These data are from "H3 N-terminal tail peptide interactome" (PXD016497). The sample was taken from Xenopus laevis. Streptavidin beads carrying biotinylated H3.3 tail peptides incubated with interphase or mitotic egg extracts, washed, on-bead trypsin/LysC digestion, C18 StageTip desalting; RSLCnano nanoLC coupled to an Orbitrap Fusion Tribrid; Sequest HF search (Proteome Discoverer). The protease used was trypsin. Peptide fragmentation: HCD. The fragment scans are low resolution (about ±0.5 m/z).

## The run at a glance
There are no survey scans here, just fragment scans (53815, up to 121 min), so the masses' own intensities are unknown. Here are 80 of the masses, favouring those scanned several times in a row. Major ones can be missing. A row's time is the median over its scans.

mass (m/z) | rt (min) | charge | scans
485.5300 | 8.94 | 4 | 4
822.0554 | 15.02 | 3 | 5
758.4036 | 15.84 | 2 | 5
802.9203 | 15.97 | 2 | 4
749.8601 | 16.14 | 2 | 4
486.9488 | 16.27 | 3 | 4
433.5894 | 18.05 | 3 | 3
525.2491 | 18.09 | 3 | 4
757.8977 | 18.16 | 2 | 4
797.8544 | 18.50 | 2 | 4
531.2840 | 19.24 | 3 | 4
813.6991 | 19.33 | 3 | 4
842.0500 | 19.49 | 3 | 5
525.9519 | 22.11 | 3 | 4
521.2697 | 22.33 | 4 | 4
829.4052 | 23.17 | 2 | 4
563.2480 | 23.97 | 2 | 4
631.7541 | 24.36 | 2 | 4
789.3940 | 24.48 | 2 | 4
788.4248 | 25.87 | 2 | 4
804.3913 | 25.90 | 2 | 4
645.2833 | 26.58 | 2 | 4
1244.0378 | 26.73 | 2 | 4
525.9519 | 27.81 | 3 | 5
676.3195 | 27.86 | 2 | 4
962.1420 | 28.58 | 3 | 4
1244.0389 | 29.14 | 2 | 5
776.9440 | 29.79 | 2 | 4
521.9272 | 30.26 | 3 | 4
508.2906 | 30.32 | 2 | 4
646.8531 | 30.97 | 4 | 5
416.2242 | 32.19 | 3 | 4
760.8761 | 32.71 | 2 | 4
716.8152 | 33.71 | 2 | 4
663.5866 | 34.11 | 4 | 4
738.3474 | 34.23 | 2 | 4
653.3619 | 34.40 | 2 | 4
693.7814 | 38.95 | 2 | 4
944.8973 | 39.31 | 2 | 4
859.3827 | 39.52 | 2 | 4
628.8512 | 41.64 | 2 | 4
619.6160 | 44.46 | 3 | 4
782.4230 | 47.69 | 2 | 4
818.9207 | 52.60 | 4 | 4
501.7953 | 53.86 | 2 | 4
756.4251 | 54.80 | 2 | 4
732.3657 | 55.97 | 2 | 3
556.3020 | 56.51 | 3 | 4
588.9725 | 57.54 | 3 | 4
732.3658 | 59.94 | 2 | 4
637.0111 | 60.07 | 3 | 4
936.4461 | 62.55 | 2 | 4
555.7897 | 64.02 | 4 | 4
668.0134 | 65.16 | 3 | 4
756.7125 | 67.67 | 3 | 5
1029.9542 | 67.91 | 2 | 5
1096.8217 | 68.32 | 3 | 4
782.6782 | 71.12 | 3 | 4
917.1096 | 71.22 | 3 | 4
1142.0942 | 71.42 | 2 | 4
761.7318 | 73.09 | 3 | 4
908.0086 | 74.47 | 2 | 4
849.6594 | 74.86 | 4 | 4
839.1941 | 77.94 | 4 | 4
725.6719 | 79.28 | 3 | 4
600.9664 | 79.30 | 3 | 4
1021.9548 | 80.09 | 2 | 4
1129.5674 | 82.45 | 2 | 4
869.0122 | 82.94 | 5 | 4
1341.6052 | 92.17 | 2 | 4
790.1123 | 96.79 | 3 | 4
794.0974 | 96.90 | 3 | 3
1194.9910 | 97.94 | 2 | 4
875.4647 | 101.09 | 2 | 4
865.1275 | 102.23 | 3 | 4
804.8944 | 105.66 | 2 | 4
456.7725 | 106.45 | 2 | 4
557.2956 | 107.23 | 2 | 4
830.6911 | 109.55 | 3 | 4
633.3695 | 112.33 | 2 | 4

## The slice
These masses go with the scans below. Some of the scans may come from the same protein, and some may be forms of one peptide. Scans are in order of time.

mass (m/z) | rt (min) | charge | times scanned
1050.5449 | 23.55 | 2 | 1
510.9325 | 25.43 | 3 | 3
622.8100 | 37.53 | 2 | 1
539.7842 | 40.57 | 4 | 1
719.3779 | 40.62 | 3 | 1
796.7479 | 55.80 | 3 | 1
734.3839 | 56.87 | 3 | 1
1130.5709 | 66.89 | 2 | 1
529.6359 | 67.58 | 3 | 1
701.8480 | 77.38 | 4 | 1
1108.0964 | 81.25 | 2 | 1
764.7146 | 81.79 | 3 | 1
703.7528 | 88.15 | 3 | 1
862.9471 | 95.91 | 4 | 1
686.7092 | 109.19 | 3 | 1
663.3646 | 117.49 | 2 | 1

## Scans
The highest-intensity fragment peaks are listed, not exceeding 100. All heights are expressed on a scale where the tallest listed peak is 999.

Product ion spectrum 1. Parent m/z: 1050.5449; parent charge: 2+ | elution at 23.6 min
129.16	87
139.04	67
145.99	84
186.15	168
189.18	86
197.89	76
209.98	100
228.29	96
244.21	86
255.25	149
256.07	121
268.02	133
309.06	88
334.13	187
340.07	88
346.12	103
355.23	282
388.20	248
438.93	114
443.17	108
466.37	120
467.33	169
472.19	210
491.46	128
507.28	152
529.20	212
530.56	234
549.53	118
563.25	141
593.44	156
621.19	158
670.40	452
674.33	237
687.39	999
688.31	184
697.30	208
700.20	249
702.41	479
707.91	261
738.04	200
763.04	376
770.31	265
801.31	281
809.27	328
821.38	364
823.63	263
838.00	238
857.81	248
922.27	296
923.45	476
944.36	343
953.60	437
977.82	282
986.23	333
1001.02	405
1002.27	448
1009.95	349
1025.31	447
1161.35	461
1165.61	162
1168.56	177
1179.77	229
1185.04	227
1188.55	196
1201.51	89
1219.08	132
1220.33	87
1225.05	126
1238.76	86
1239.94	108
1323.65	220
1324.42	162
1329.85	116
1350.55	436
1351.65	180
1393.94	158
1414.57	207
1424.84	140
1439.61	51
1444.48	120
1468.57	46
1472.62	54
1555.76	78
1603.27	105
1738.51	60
Peak labels: nothing assigned
Sequences that fit: unidentified

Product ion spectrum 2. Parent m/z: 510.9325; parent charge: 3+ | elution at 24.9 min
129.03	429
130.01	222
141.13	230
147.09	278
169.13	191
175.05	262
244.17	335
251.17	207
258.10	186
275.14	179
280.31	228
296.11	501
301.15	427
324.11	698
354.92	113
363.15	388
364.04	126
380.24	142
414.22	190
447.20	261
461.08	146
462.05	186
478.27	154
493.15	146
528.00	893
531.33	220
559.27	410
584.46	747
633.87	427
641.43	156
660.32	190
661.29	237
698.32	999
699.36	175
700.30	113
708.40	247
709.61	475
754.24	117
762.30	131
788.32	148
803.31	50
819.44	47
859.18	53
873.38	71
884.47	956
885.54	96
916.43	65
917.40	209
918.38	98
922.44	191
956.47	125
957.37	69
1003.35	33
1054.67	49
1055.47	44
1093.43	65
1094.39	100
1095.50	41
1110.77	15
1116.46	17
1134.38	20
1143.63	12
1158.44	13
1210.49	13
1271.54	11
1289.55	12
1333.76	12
Peak labels: nothing assigned
Sequences that fit: no confident match

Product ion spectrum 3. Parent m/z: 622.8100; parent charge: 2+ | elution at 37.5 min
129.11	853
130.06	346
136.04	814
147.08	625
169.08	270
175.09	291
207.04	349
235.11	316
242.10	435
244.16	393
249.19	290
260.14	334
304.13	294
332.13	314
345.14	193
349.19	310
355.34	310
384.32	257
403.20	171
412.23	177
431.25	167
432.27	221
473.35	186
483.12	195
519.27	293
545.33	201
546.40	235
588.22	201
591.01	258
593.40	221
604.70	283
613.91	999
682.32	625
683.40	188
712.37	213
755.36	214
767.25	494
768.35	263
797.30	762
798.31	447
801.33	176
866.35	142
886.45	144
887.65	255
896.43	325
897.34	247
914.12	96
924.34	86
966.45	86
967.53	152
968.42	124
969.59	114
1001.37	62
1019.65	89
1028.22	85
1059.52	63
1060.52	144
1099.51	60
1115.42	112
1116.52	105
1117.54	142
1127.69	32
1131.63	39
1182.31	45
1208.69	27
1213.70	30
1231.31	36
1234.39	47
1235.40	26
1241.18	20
Peak labels: y1+ +K = 147.08, y2+ +L = 260.14, y4+ +AT = 432.27, y5+ +S = 519.27, y6+ +Y = 682.32, y7+ +D = 797.30, y8+ +V = 896.43, y9+ +Y = 1059.52, y10+ +G = 1116.52, b3+ +QGY = 349.19, y1-H2O+ = 129.11, y2-H2O+ = 242.10, y10-NH3+ = 1099.51, b2-NH3+ = 169.08, b3-NH3+ = 332.13, b4-NH3+ = 431.25, b8-H2O+ = 866.35, prec-H2O++ = 613.91, immonium Y = 136.04, y6+ M+1 = 683.40, y7+ M+1 = 798.31
Sequences that fit:
1) QGYVDYSATLK	99%
Source protein: H/ACA ribonucleoprotein complex subunit DKC1 (XELAEV_18038552mg, A0A974C672)

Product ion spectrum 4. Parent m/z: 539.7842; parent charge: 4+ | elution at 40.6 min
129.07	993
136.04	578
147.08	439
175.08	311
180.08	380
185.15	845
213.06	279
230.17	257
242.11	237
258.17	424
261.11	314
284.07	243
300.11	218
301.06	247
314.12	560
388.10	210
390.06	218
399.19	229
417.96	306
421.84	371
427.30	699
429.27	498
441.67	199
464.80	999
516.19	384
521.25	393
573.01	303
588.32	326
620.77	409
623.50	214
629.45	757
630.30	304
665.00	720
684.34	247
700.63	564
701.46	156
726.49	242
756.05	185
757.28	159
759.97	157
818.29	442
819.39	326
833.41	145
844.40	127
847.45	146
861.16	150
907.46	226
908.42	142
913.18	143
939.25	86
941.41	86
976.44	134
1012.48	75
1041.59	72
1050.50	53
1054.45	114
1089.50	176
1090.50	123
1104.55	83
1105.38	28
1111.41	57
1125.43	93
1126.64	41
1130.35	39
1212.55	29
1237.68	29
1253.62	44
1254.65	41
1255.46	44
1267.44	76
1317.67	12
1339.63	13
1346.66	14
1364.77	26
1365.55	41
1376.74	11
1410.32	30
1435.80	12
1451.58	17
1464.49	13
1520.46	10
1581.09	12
Peak labels: y1+ +K = 147.08, y3+ +LQ = 388.10, y10++ = 573.01, y12++ +AL = 665.00, y13++ +A = 700.63, b2+ +KE = 258.17, b4+ +EE = 516.19, b9+ = 1012.48, b11++ +AR = 620.77, y1-H2O+ = 129.07, a2+ = 230.17, y11++ or b5+ = 629.45
Sequences that fit:
1) KEEELQAALARGDEEVLQK	99%
Source protein: Myosin, heavy chain 10, Non-muscle S homeolog isoform X1 (myh10.S, A0A1L8EN71)

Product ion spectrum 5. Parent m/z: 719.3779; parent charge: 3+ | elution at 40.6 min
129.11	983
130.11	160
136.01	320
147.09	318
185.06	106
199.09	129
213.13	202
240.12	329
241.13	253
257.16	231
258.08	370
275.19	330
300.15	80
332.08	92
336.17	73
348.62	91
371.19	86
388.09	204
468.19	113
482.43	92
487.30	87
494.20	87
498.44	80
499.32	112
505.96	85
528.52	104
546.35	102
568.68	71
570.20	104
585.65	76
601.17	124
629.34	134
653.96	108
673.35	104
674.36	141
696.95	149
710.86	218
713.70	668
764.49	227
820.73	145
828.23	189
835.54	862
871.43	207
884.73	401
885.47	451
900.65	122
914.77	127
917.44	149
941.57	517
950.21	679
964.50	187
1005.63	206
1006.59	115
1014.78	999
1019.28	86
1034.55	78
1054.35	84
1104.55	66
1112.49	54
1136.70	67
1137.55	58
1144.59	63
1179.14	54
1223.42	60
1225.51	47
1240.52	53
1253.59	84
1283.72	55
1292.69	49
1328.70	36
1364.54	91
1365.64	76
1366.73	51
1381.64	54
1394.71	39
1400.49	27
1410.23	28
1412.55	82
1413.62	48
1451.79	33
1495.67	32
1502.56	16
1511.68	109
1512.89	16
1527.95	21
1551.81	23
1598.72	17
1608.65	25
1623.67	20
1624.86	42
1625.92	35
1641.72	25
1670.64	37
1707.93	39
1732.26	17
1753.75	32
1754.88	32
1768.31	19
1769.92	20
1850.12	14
The same neutral mass as scan 4, in a different charge state and at about the same time. Recurring here: that scan's b2+, y1+ and y3+.
Peak labels: y1+ +K = 147.09, y2+ +Q = 275.19, y3+ +L = 388.09, y4+ +V = 487.30, y8+ = 917.44, y10+ +AR = 1144.59, y12+ +AL = 1328.70, y14+ +QA = 1527.95, y14++ = 764.49, y15++ +L = 820.73, y16+ +E = 1769.92, y16++ = 885.47, y17++ +E = 950.21, y18++ +E = 1014.78, b2+ +KE = 258.08, b7+ = 828.23, b15++ = 835.54, b16++ +V = 884.73, b17++ +L = 941.57, y1-H2O+ = 129.11, y2-H2O+ = 257.16, y3-NH3+ = 371.19, y11-NH3+ = 1240.52, y13-H2O+ = 1381.64, b2-H2O+ = 240.12, b13-NH3+ = 1394.71, a8+ = 871.43, b5+ or y11++ = 629.34, b18++ or y18-H2O++ = 1005.63, prec-H2O+++ = 713.70
Sequences that fit:
1) KEEELQAALARGDEEVLQK	99%
Source protein: Myosin, heavy chain 10, Non-muscle S homeolog isoform X1 (myh10.S, A0A1L8EN71)

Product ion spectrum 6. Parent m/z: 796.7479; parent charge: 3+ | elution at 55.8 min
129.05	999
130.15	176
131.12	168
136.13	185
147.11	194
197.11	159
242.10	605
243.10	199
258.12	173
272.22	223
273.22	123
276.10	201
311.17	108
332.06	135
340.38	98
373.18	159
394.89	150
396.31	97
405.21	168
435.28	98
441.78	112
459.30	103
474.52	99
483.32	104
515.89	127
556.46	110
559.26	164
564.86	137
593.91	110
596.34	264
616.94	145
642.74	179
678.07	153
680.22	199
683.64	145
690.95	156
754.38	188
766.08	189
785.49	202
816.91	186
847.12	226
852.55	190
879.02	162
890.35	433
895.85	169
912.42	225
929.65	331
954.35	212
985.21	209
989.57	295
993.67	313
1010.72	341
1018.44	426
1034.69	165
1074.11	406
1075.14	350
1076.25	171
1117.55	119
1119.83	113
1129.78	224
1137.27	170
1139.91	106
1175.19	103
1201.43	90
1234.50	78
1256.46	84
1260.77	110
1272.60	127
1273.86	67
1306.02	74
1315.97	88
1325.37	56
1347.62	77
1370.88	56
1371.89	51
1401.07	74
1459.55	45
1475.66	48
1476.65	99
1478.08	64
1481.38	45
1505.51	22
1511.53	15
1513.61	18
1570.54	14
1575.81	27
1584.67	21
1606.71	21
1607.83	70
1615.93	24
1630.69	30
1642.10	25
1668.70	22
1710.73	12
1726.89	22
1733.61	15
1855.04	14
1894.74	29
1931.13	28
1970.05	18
Peak labels: y1+ +K = 147.11, y2+ +E = 276.10, y3+ +E = 405.21, y8+ = 890.35, y9+ +V = 989.57, y10+ +K = 1117.55, y10++ = 559.26, y10+++ = 373.18, y11++ +D = 616.94, y12+ +D = 1347.62, y13+ +E = 1476.65, y14+ +V = 1575.81, y19++ = 1074.11, y20+++ +L = 754.38, b2+ +KL = 242.10, b4+ +QI = 483.32, b8+ = 912.42, y1-H2O+ = 129.05, y2-H2O+ = 258.12, y13-NH3+ = 1459.55
Sequences that fit:
1) KLQIQCVVEDDKVGTDVLEEK	98%
Source protein: Elongation factor 1-beta (eef1b, P30151)

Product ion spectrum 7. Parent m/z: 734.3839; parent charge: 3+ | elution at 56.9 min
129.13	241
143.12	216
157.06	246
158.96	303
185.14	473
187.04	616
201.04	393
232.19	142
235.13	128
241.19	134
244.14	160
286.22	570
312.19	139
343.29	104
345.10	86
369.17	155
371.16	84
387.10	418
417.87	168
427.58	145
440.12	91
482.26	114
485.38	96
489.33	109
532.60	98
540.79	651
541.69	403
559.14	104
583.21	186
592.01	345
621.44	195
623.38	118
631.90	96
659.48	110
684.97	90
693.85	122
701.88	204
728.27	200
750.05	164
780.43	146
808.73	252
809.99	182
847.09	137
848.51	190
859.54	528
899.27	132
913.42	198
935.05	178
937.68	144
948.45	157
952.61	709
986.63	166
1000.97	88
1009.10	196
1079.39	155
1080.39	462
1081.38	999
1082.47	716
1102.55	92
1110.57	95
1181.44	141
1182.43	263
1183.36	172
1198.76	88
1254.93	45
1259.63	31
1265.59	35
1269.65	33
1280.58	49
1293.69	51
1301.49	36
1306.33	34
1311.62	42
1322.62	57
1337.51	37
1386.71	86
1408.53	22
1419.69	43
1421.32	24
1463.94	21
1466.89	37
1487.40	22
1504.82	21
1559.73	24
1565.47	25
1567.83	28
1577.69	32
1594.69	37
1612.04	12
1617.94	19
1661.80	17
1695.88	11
Peak labels: y2+ +GR = 232.19, y3+ +I = 345.10, y4+ +H = 482.26, y5+ +T = 583.21, y10+ = 1110.57, y10+++ = 371.16, y12+ +FE = 1386.71, y12++ = 693.85, y14++ +TE = 808.73, y15++ +T = 859.54, y16++ +W = 952.61, y17++ +I = 1009.10, b2+ +IA = 185.14, b14++ = 809.99, y12-H2O++ = 684.97, a2+ or y1-H2O+ = 157.06, immonium W = 158.96
Sequences that fit:
1) IAIWTTEFENKDAVTHIGR	99%
Source protein: Eukaryotic translation initiation factor 4E (eif4e, P48597)

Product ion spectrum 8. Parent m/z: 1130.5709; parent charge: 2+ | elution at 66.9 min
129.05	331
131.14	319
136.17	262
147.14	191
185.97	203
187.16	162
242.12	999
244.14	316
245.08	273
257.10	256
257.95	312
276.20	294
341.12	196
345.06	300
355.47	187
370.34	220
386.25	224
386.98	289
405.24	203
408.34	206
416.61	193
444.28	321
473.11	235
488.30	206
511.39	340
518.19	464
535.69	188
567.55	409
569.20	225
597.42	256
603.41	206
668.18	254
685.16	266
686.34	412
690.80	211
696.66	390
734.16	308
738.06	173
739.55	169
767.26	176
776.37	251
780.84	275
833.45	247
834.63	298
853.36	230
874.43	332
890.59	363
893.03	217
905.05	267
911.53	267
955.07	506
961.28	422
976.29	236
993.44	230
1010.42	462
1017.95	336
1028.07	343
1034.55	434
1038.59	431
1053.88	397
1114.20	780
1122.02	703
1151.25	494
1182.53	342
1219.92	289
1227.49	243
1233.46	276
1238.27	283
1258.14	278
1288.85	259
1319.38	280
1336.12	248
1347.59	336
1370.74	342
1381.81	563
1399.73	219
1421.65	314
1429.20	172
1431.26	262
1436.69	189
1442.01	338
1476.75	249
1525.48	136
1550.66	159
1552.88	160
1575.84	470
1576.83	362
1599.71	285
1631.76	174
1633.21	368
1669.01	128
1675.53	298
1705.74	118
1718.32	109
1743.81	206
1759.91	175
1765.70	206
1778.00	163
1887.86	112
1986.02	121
Against scan 6, the neutral mass is about 128.09 Da lighter. Recurring here: scan 6's y1+, y2+, y3+, y8+, y12+, y13+ and y14+. Moved by the same mass: that scan's b4+ to 355.47 (b3+ here).
Peak labels: y1+ +K = 147.14, y2+ +E = 276.20, y3+ +E = 405.24, y4+ +L = 518.19, y7+ +TDV = 833.45, y8+ +G = 890.59, y12+ = 1347.59, y13+ +E = 1476.75, y14+ +V = 1575.84, y16+ +CV = 1778.00, b2+ +LQ = 242.12, b3+ +I = 355.47, b6+ +QCV = 685.16, b12+ = 1370.74, y1-H2O+ = 129.05, y16-H2O+ = 1759.91, y17-H2O+ = 1887.86, b5-NH3+ = 569.20, b6-NH3+ = 668.18, b7-NH3+ = 767.26, a13+ = 1399.73, b9-H2O+ or y18++ = 1010.42, y14+ M+1 = 1576.83
Sequences that fit:
1) LQIQCVVEDDKVGTDVLEEK	99%
Source protein: Elongation factor 1-beta (eef1b, P30151)

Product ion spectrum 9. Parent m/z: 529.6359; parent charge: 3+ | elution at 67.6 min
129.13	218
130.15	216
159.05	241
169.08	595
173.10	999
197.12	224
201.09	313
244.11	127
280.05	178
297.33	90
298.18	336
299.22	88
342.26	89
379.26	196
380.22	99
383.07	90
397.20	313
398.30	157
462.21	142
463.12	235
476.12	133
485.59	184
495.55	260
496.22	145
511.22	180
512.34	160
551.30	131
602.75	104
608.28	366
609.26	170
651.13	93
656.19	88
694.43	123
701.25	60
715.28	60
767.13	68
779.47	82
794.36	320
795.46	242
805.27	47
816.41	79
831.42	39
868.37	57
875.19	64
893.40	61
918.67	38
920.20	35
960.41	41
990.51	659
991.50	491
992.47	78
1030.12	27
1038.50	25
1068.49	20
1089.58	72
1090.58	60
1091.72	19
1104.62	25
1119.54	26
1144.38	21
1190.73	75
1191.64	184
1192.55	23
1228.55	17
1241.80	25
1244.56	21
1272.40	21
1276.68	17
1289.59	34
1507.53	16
Peak labels: y4+ = 551.30, y5+ +G = 608.28, y6+ +W = 794.36, y7+ +V = 893.40, y8+ +P = 990.51, y8++ = 495.55, y9+ +V = 1089.58, y10+ +T = 1190.73, y11+ +V = 1289.59, y12+++ +P = 463.12, b2+ +SL = 201.09, b3+ +P = 298.18, b12++ = 656.19, y1-H2O+ = 129.13, b3-H2O+ = 280.05, b4-H2O+ = 379.26, a2+ = 173.10, b4+ or b8++ = 397.20, immonium W = 159.05, y5+ M+1 = 609.26, y8+ M+1 = 991.50, y9+ M+1 = 1090.58
Sequences that fit:
1) SLPVTVPVWGFKEK	99%
Source protein: LOC495075 protein (akt1s1.L, Q5XH35)

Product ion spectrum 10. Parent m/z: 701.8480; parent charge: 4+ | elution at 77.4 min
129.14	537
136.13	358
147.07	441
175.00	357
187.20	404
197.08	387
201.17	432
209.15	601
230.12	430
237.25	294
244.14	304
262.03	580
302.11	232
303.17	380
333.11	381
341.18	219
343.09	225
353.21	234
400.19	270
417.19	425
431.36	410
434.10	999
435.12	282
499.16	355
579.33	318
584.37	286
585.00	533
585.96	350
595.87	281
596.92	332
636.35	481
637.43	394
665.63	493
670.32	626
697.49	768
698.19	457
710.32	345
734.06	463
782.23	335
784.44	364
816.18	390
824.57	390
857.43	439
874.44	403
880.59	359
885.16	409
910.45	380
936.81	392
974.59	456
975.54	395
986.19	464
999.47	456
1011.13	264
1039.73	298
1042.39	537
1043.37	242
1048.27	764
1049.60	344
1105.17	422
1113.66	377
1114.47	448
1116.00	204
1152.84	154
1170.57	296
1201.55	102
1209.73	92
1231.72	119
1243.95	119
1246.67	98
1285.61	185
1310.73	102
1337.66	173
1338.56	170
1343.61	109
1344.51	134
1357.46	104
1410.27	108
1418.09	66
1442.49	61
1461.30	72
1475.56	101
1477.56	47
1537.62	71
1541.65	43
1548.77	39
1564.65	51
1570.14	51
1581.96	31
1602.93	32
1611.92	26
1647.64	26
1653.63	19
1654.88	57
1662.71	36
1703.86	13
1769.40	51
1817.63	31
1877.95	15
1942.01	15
Peak labels: y1+ +K = 147.07, y2+ +R = 303.17, y4+ +FW = 636.35, y8++ = 584.37, y11++ +IAD = 734.06, y12++ +T = 784.44, y14++ +NH = 910.45, y15++ +E = 974.59, y16++ +F = 1048.27, y17++ +M = 1113.66, y18++ +I = 1170.57, b2+ +HV = 237.25, b5+ +DNI = 579.33, b6+ +M = 710.32, b7+ +F = 857.43, y1-H2O+ = 129.14, a2+ = 209.15, prec-H2O++++ = 697.49
Sequences that fit:
1) HVDNIMFENHTIADRFLDFWRK	99%
Source protein: Nuclear protein localization protein 4 homolog (nploc4.S, Q7SZT9)

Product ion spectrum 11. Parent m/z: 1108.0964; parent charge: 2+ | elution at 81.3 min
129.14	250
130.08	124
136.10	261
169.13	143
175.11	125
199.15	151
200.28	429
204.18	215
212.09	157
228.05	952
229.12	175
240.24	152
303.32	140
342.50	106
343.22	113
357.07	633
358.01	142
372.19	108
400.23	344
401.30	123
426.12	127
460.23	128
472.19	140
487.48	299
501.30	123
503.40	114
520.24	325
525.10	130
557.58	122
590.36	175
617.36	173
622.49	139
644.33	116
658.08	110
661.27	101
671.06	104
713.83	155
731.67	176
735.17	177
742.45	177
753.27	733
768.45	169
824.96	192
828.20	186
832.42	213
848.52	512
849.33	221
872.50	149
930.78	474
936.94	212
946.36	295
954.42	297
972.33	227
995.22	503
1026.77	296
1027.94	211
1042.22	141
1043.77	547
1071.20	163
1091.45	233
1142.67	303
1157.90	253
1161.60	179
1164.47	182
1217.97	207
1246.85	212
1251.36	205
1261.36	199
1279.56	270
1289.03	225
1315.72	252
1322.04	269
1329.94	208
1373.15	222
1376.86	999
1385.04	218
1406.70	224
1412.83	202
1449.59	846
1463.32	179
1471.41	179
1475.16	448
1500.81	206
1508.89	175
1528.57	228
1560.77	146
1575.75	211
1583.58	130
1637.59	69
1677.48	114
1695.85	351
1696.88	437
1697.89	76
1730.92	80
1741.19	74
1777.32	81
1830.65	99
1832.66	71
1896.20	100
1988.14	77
Peak labels: y3+ +GVK = 303.32, y4+ +P = 400.23, y5+ +S = 487.48, y10+ = 1043.77, y11+ +V = 1142.67, y16+ = 1695.85, y16++ = 848.52, y18+ +EY = 1988.14, b2+ +NI = 228.05, b3+ +E = 357.07, b4+ +Y = 520.24, b5+ +P = 617.36, y1-H2O+ = 129.14, a2+ = 200.28, immonium Y = 136.10, b3+ M+1 = 358.01, y4+ M+1 = 401.30, y16+ M+1 = 1696.88
Sequences that fit:
1) NIEYPVDLEVSKDLLSPGVK	99%
Source protein: Ubiquitin carboxyl-terminal hydrolase 10-B (usp10-b, Q7ZXR7)

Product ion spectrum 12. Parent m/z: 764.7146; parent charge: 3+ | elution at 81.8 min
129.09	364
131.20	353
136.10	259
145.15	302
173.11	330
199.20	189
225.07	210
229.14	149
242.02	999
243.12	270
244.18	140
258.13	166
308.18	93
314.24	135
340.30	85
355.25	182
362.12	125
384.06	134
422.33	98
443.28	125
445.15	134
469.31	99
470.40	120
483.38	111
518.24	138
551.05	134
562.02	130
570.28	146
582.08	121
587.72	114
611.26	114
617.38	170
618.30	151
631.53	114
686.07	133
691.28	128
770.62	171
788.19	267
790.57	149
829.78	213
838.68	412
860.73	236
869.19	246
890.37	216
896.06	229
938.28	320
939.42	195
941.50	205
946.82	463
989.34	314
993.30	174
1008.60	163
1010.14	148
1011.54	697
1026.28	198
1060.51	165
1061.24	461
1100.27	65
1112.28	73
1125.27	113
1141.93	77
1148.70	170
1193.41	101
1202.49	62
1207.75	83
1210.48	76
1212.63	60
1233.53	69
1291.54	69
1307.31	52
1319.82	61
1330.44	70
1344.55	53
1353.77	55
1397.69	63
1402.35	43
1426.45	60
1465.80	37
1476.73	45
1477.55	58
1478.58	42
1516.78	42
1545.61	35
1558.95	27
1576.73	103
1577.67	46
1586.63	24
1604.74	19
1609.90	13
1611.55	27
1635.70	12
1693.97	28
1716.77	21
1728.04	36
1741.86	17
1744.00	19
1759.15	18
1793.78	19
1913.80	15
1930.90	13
Relative to scan 8, this peptide measures about 31.99 Da heavier. The peaks in common include that scan's b2+, b3+, y4+, y8+ and y13+.
Peak labels: y4+ = 518.24, y5+ +V = 617.38, y8+ +GTD = 890.37, y9+ +V = 989.34, y13+ = 1476.73, y14++ +V = 788.19, y18++ = 1026.28, b2+ +LQ = 242.02, b3+ +I = 355.25, b4+ +Q = 483.38, b9+ = 1060.51, b15++ = 838.68, y1-H2O+ = 129.09, y2-H2O+ = 258.13, b2-NH3+ = 225.07
Sequences that fit:
1) LQIQC(diox)VVEDDKVGTDVLEEK	90%
Source protein: Elongation factor 1-beta (eef1b, P30151)

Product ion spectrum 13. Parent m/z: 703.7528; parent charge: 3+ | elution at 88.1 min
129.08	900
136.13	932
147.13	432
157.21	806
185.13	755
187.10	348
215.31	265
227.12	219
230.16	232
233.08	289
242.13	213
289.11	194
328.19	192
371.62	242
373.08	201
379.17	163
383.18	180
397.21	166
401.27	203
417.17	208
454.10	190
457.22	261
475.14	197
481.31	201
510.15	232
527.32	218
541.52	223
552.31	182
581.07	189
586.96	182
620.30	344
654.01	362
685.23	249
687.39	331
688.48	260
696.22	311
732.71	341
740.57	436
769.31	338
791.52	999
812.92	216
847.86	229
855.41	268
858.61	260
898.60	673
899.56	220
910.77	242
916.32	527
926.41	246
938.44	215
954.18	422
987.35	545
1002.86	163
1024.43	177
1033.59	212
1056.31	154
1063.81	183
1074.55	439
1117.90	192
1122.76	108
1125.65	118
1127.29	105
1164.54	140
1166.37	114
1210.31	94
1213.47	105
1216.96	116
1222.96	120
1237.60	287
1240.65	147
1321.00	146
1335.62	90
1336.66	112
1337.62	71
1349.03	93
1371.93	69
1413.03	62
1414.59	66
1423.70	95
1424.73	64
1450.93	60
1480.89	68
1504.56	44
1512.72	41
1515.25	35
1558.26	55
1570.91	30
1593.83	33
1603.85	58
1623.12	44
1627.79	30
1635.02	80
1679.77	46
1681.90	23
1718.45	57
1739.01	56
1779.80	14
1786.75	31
Peak labels: y1+ +K = 147.13, y11++ = 620.30, y13+ +AL = 1423.70, y14+ +G = 1480.89, y15++ +T = 791.52, y16++ +L = 847.86, y17++ +T = 898.60, b2+ +AL = 185.13, y1-H2O+ = 129.08, y18-H2O++ = 954.18, b4-H2O+ = 397.21, b5-H2O+ = 510.15, a2+ = 157.21, y13+ M+1 = 1424.73
Sequences that fit:
1) ALETLTGALFQRPPLIAAVK	90%
Source protein: H/ACA ribonucleoprotein complex subunit DKC1 (XELAEV_18038552mg, A0A974C672)

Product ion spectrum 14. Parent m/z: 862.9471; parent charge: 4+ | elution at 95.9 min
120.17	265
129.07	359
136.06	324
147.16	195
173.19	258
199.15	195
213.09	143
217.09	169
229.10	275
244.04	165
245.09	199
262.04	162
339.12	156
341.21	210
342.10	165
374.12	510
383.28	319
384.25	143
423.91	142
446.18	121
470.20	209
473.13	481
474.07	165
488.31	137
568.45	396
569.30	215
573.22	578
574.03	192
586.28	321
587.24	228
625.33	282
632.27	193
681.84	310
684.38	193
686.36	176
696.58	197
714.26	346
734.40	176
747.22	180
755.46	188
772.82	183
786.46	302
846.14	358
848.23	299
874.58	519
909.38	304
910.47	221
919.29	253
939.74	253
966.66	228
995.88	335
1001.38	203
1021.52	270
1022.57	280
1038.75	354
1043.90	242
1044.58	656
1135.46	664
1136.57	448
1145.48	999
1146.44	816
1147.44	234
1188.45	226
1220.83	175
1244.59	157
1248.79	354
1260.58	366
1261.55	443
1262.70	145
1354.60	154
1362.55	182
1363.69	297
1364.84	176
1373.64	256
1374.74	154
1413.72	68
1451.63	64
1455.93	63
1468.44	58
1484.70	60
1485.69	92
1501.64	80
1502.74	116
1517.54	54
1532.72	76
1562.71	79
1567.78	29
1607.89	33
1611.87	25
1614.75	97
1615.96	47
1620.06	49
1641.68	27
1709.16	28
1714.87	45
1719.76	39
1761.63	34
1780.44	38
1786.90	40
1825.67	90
Peak labels: y1+ +K = 147.16, y3+ +VK = 374.12, y5+ +EE = 632.27, y6+ +D = 747.22, y7+ +T = 848.23, y8+ +A = 919.29, y10+ +PE = 1145.48, y10++ = 573.22, y11+ +D = 1260.58, y12+ +I = 1373.64, y13+ +Q = 1501.64, y14+ +L = 1614.75, y17++ +FEV = 995.88, y18++ +P = 1043.90, y18+++ = 696.58, y19+++ +N = 734.40, y26++ = 1485.69, y28++ +RP = 1611.87, b3+ +LIR = 383.28, b8+ = 874.58, b9+ +F = 1021.52, b10+ +N = 1135.46, b10++ = 568.45, b11+ +L = 1248.79, b12+ +N = 1362.55, b12++ = 681.84, b18++ = 1038.75, y1-H2O+ = 129.07, y13-NH3+ = 1484.70, a2+ = 199.15, immonium F = 120.17, immonium Y = 136.06, b10+ M+1 = 1136.57, y10+ M+1 = 1146.44, y12+ M+1 = 1374.74
Sequences that fit:
1) LIRPGSSYFNLNPFEVLQIDPEATDEEVKK	99%
Source protein: DnaJ homolog subfamily C member 8 (XELAEV_18015121mg, A0A974DHF0)

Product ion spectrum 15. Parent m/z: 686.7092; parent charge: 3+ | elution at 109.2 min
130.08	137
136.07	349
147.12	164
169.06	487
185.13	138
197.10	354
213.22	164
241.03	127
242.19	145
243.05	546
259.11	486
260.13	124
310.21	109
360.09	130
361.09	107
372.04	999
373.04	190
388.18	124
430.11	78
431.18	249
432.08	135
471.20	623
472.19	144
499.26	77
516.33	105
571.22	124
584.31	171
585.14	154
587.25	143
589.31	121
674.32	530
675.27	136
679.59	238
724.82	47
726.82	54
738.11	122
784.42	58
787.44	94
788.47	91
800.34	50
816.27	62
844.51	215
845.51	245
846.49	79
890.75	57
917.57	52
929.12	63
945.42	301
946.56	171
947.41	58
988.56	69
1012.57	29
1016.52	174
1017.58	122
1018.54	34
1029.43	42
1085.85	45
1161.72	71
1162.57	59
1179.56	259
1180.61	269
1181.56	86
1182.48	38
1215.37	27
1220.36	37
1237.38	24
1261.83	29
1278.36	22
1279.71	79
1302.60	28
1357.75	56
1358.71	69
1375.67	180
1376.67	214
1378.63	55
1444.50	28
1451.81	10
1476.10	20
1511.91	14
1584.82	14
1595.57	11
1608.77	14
Peak labels: y1+ +K = 147.12, y3+ +LQ = 388.18, y4+ +Q = 516.33, y4++ = 259.11, y5+ +A = 587.25, y6+ +S = 674.32, y7+ +I = 787.44, y8+ +G = 844.51, y9+ +T = 945.42, y10+ +A = 1016.52, y11+ +Y = 1179.56, y13+ +PV = 1375.67, y14++ +V = 738.11, b2+ +(ac)-AE = 243.05, b3+ +E = 372.04, b4+ +V = 471.20, b5+ +I = 584.31, y1-NH3+ = 130.08, y4-NH3+ = 499.26, y13-H2O+ = 1357.75, y13-NH3+ = 1358.71, immonium Y = 136.07, b3+ M+1 = 373.04, b4+ M+1 = 472.19, y6+ M+1 = 675.27, y9+ M+1 = 946.56, y10+ M+1 = 1017.58
Sequences that fit:
1) (ac)-AEEVIVPVYATGISAQLQK	98%
Source protein: Calpain-1 catalytic subunit (MGC81785, Q6AX93)

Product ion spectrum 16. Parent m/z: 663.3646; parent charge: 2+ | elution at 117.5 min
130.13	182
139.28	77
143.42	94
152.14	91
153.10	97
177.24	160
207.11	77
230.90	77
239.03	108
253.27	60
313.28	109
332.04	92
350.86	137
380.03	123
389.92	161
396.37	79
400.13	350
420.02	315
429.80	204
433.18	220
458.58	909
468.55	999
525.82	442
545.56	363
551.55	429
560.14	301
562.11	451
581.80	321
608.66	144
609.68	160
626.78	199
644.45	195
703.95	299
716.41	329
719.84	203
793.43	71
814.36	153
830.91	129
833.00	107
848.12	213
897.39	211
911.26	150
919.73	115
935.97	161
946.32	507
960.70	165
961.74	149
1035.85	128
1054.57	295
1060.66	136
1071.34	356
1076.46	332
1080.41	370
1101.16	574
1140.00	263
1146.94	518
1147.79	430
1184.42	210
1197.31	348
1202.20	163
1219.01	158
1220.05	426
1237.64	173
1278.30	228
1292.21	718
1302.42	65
Peak labels: nothing assigned
Sequences that fit: unassigned

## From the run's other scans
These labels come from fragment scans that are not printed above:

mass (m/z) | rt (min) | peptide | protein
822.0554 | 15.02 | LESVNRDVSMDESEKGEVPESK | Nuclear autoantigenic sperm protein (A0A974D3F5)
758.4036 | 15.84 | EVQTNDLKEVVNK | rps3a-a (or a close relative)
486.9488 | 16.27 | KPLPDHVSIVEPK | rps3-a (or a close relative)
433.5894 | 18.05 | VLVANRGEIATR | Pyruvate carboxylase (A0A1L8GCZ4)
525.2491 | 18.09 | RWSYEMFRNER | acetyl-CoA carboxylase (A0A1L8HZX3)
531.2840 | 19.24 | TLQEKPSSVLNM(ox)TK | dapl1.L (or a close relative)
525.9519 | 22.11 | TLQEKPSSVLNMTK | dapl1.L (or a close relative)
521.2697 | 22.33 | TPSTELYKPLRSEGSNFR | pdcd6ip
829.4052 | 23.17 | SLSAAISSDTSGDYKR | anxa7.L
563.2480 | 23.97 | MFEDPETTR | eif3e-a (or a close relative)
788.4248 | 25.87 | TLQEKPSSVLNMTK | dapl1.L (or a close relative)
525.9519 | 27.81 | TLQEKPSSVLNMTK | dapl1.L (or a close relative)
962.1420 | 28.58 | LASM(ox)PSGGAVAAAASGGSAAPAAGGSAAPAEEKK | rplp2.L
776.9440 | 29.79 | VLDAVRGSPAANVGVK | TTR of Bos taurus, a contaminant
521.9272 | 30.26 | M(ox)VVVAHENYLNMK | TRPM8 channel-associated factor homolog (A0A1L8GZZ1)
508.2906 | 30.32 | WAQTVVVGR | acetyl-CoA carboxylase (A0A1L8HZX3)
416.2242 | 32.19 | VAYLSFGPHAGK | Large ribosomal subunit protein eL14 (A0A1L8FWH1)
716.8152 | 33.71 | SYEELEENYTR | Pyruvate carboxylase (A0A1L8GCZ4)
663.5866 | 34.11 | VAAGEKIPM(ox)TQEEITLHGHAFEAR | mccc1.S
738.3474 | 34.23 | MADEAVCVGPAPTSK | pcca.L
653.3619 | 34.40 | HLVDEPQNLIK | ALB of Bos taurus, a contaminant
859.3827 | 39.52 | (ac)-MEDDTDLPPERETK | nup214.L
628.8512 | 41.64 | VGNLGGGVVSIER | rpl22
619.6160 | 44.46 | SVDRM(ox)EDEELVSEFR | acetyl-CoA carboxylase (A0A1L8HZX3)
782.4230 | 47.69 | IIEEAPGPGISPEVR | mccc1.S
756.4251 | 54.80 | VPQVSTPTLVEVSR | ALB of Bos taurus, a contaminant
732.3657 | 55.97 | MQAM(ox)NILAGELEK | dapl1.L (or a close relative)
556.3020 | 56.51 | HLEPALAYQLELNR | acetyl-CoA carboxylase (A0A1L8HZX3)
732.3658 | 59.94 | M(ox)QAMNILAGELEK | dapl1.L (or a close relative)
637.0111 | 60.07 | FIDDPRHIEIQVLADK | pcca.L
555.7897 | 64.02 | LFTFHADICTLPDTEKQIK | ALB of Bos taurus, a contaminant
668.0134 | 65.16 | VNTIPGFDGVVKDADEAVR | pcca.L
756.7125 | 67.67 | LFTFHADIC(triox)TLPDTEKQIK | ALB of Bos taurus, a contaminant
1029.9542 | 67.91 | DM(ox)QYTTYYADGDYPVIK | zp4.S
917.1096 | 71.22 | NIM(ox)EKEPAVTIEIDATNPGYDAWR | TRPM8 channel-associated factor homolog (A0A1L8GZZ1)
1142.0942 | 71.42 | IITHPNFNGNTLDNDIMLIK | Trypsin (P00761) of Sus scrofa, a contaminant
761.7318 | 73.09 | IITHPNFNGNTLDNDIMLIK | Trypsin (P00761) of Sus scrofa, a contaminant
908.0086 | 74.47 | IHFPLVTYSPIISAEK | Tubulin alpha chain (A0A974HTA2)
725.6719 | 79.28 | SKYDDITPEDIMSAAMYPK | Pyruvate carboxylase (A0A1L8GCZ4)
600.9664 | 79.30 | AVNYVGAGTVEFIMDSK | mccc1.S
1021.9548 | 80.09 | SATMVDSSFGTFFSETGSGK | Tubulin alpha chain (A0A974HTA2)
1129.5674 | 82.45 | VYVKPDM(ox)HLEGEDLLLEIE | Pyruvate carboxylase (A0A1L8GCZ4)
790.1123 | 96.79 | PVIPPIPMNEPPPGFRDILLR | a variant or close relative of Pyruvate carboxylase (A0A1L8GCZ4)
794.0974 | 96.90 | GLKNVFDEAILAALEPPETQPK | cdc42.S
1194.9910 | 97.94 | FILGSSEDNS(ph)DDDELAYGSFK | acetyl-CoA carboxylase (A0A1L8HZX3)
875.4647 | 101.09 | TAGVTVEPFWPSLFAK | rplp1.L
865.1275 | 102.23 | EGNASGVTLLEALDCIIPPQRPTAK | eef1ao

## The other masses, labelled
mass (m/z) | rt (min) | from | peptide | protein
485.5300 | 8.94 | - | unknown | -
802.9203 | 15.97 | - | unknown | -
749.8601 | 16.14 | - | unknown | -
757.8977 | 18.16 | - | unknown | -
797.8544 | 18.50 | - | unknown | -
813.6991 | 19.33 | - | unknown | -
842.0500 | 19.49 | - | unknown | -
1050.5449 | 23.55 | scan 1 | unknown | -
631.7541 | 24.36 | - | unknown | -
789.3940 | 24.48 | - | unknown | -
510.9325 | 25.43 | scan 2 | unknown | -
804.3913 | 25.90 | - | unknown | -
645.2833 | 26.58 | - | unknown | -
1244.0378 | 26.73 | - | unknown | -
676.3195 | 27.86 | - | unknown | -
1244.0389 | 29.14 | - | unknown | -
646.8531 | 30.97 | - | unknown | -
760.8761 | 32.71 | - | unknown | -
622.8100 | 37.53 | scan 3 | QGYVDYSATLK | H/ACA ribonucleoprotein complex subunit DKC1 (A0A974C672)
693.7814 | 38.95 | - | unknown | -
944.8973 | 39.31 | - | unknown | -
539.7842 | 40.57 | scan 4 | KEEELQAALARGDEEVLQK | myh10.S
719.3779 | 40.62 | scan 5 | KEEELQAALARGDEEVLQK | myh10.S
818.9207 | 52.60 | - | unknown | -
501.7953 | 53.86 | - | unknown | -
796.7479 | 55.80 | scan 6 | KLQIQCVVEDDKVGTDVLEEK | eef1b
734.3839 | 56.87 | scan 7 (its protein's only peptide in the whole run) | IAIWTTEFENKDAVTHIGR | eif4e (rests on one peptide)
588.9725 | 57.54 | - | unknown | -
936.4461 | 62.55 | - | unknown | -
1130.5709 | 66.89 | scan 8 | LQIQCVVEDDKVGTDVLEEK | eef1b
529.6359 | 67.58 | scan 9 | SLPVTVPVWGFKEK | akt1s1.L
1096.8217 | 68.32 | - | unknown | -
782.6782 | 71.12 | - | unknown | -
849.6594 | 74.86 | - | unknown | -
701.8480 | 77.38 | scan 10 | HVDNIMFENHTIADRFLDFWRK | nploc4.S
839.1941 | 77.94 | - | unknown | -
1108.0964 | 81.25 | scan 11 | NIEYPVDLEVSKDLLSPGVK | usp10-b
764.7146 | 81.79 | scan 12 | LQIQC(diox)VVEDDKVGTDVLEEK | eef1b
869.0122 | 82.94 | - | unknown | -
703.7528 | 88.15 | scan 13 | ALETLTGALFQRPPLIAAVK | H/ACA ribonucleoprotein complex subunit DKC1 (A0A974C672)
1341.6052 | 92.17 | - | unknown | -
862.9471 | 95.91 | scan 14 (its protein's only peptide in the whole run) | LIRPGSSYFNLNPFEVLQIDPEATDEEVKK | DnaJ homolog subfamily C member 8 (A0A974DHF0) (rests on one peptide)
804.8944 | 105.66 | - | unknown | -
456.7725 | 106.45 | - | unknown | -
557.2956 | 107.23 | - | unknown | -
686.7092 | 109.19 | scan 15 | (ac)-AEEVIVPVYATGISAQLQK | Calpain-1 catalytic subunit (Q6AX93)
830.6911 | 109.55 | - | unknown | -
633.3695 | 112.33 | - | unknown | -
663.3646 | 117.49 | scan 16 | unknown | -

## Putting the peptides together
- Scans 3 and 13: 2 peptides of H/ACA ribonucleoprotein complex subunit DKC1 (XELAEV_18038552mg, A0A974C672). These scans cover residues 185-204 and 427-437 of its 558 residues.
- Scans 6, 8 and 12: 2 peptides of Elongation factor 1-beta (eef1b, P30151). These scans cover residues 188-208 of its 227 residues.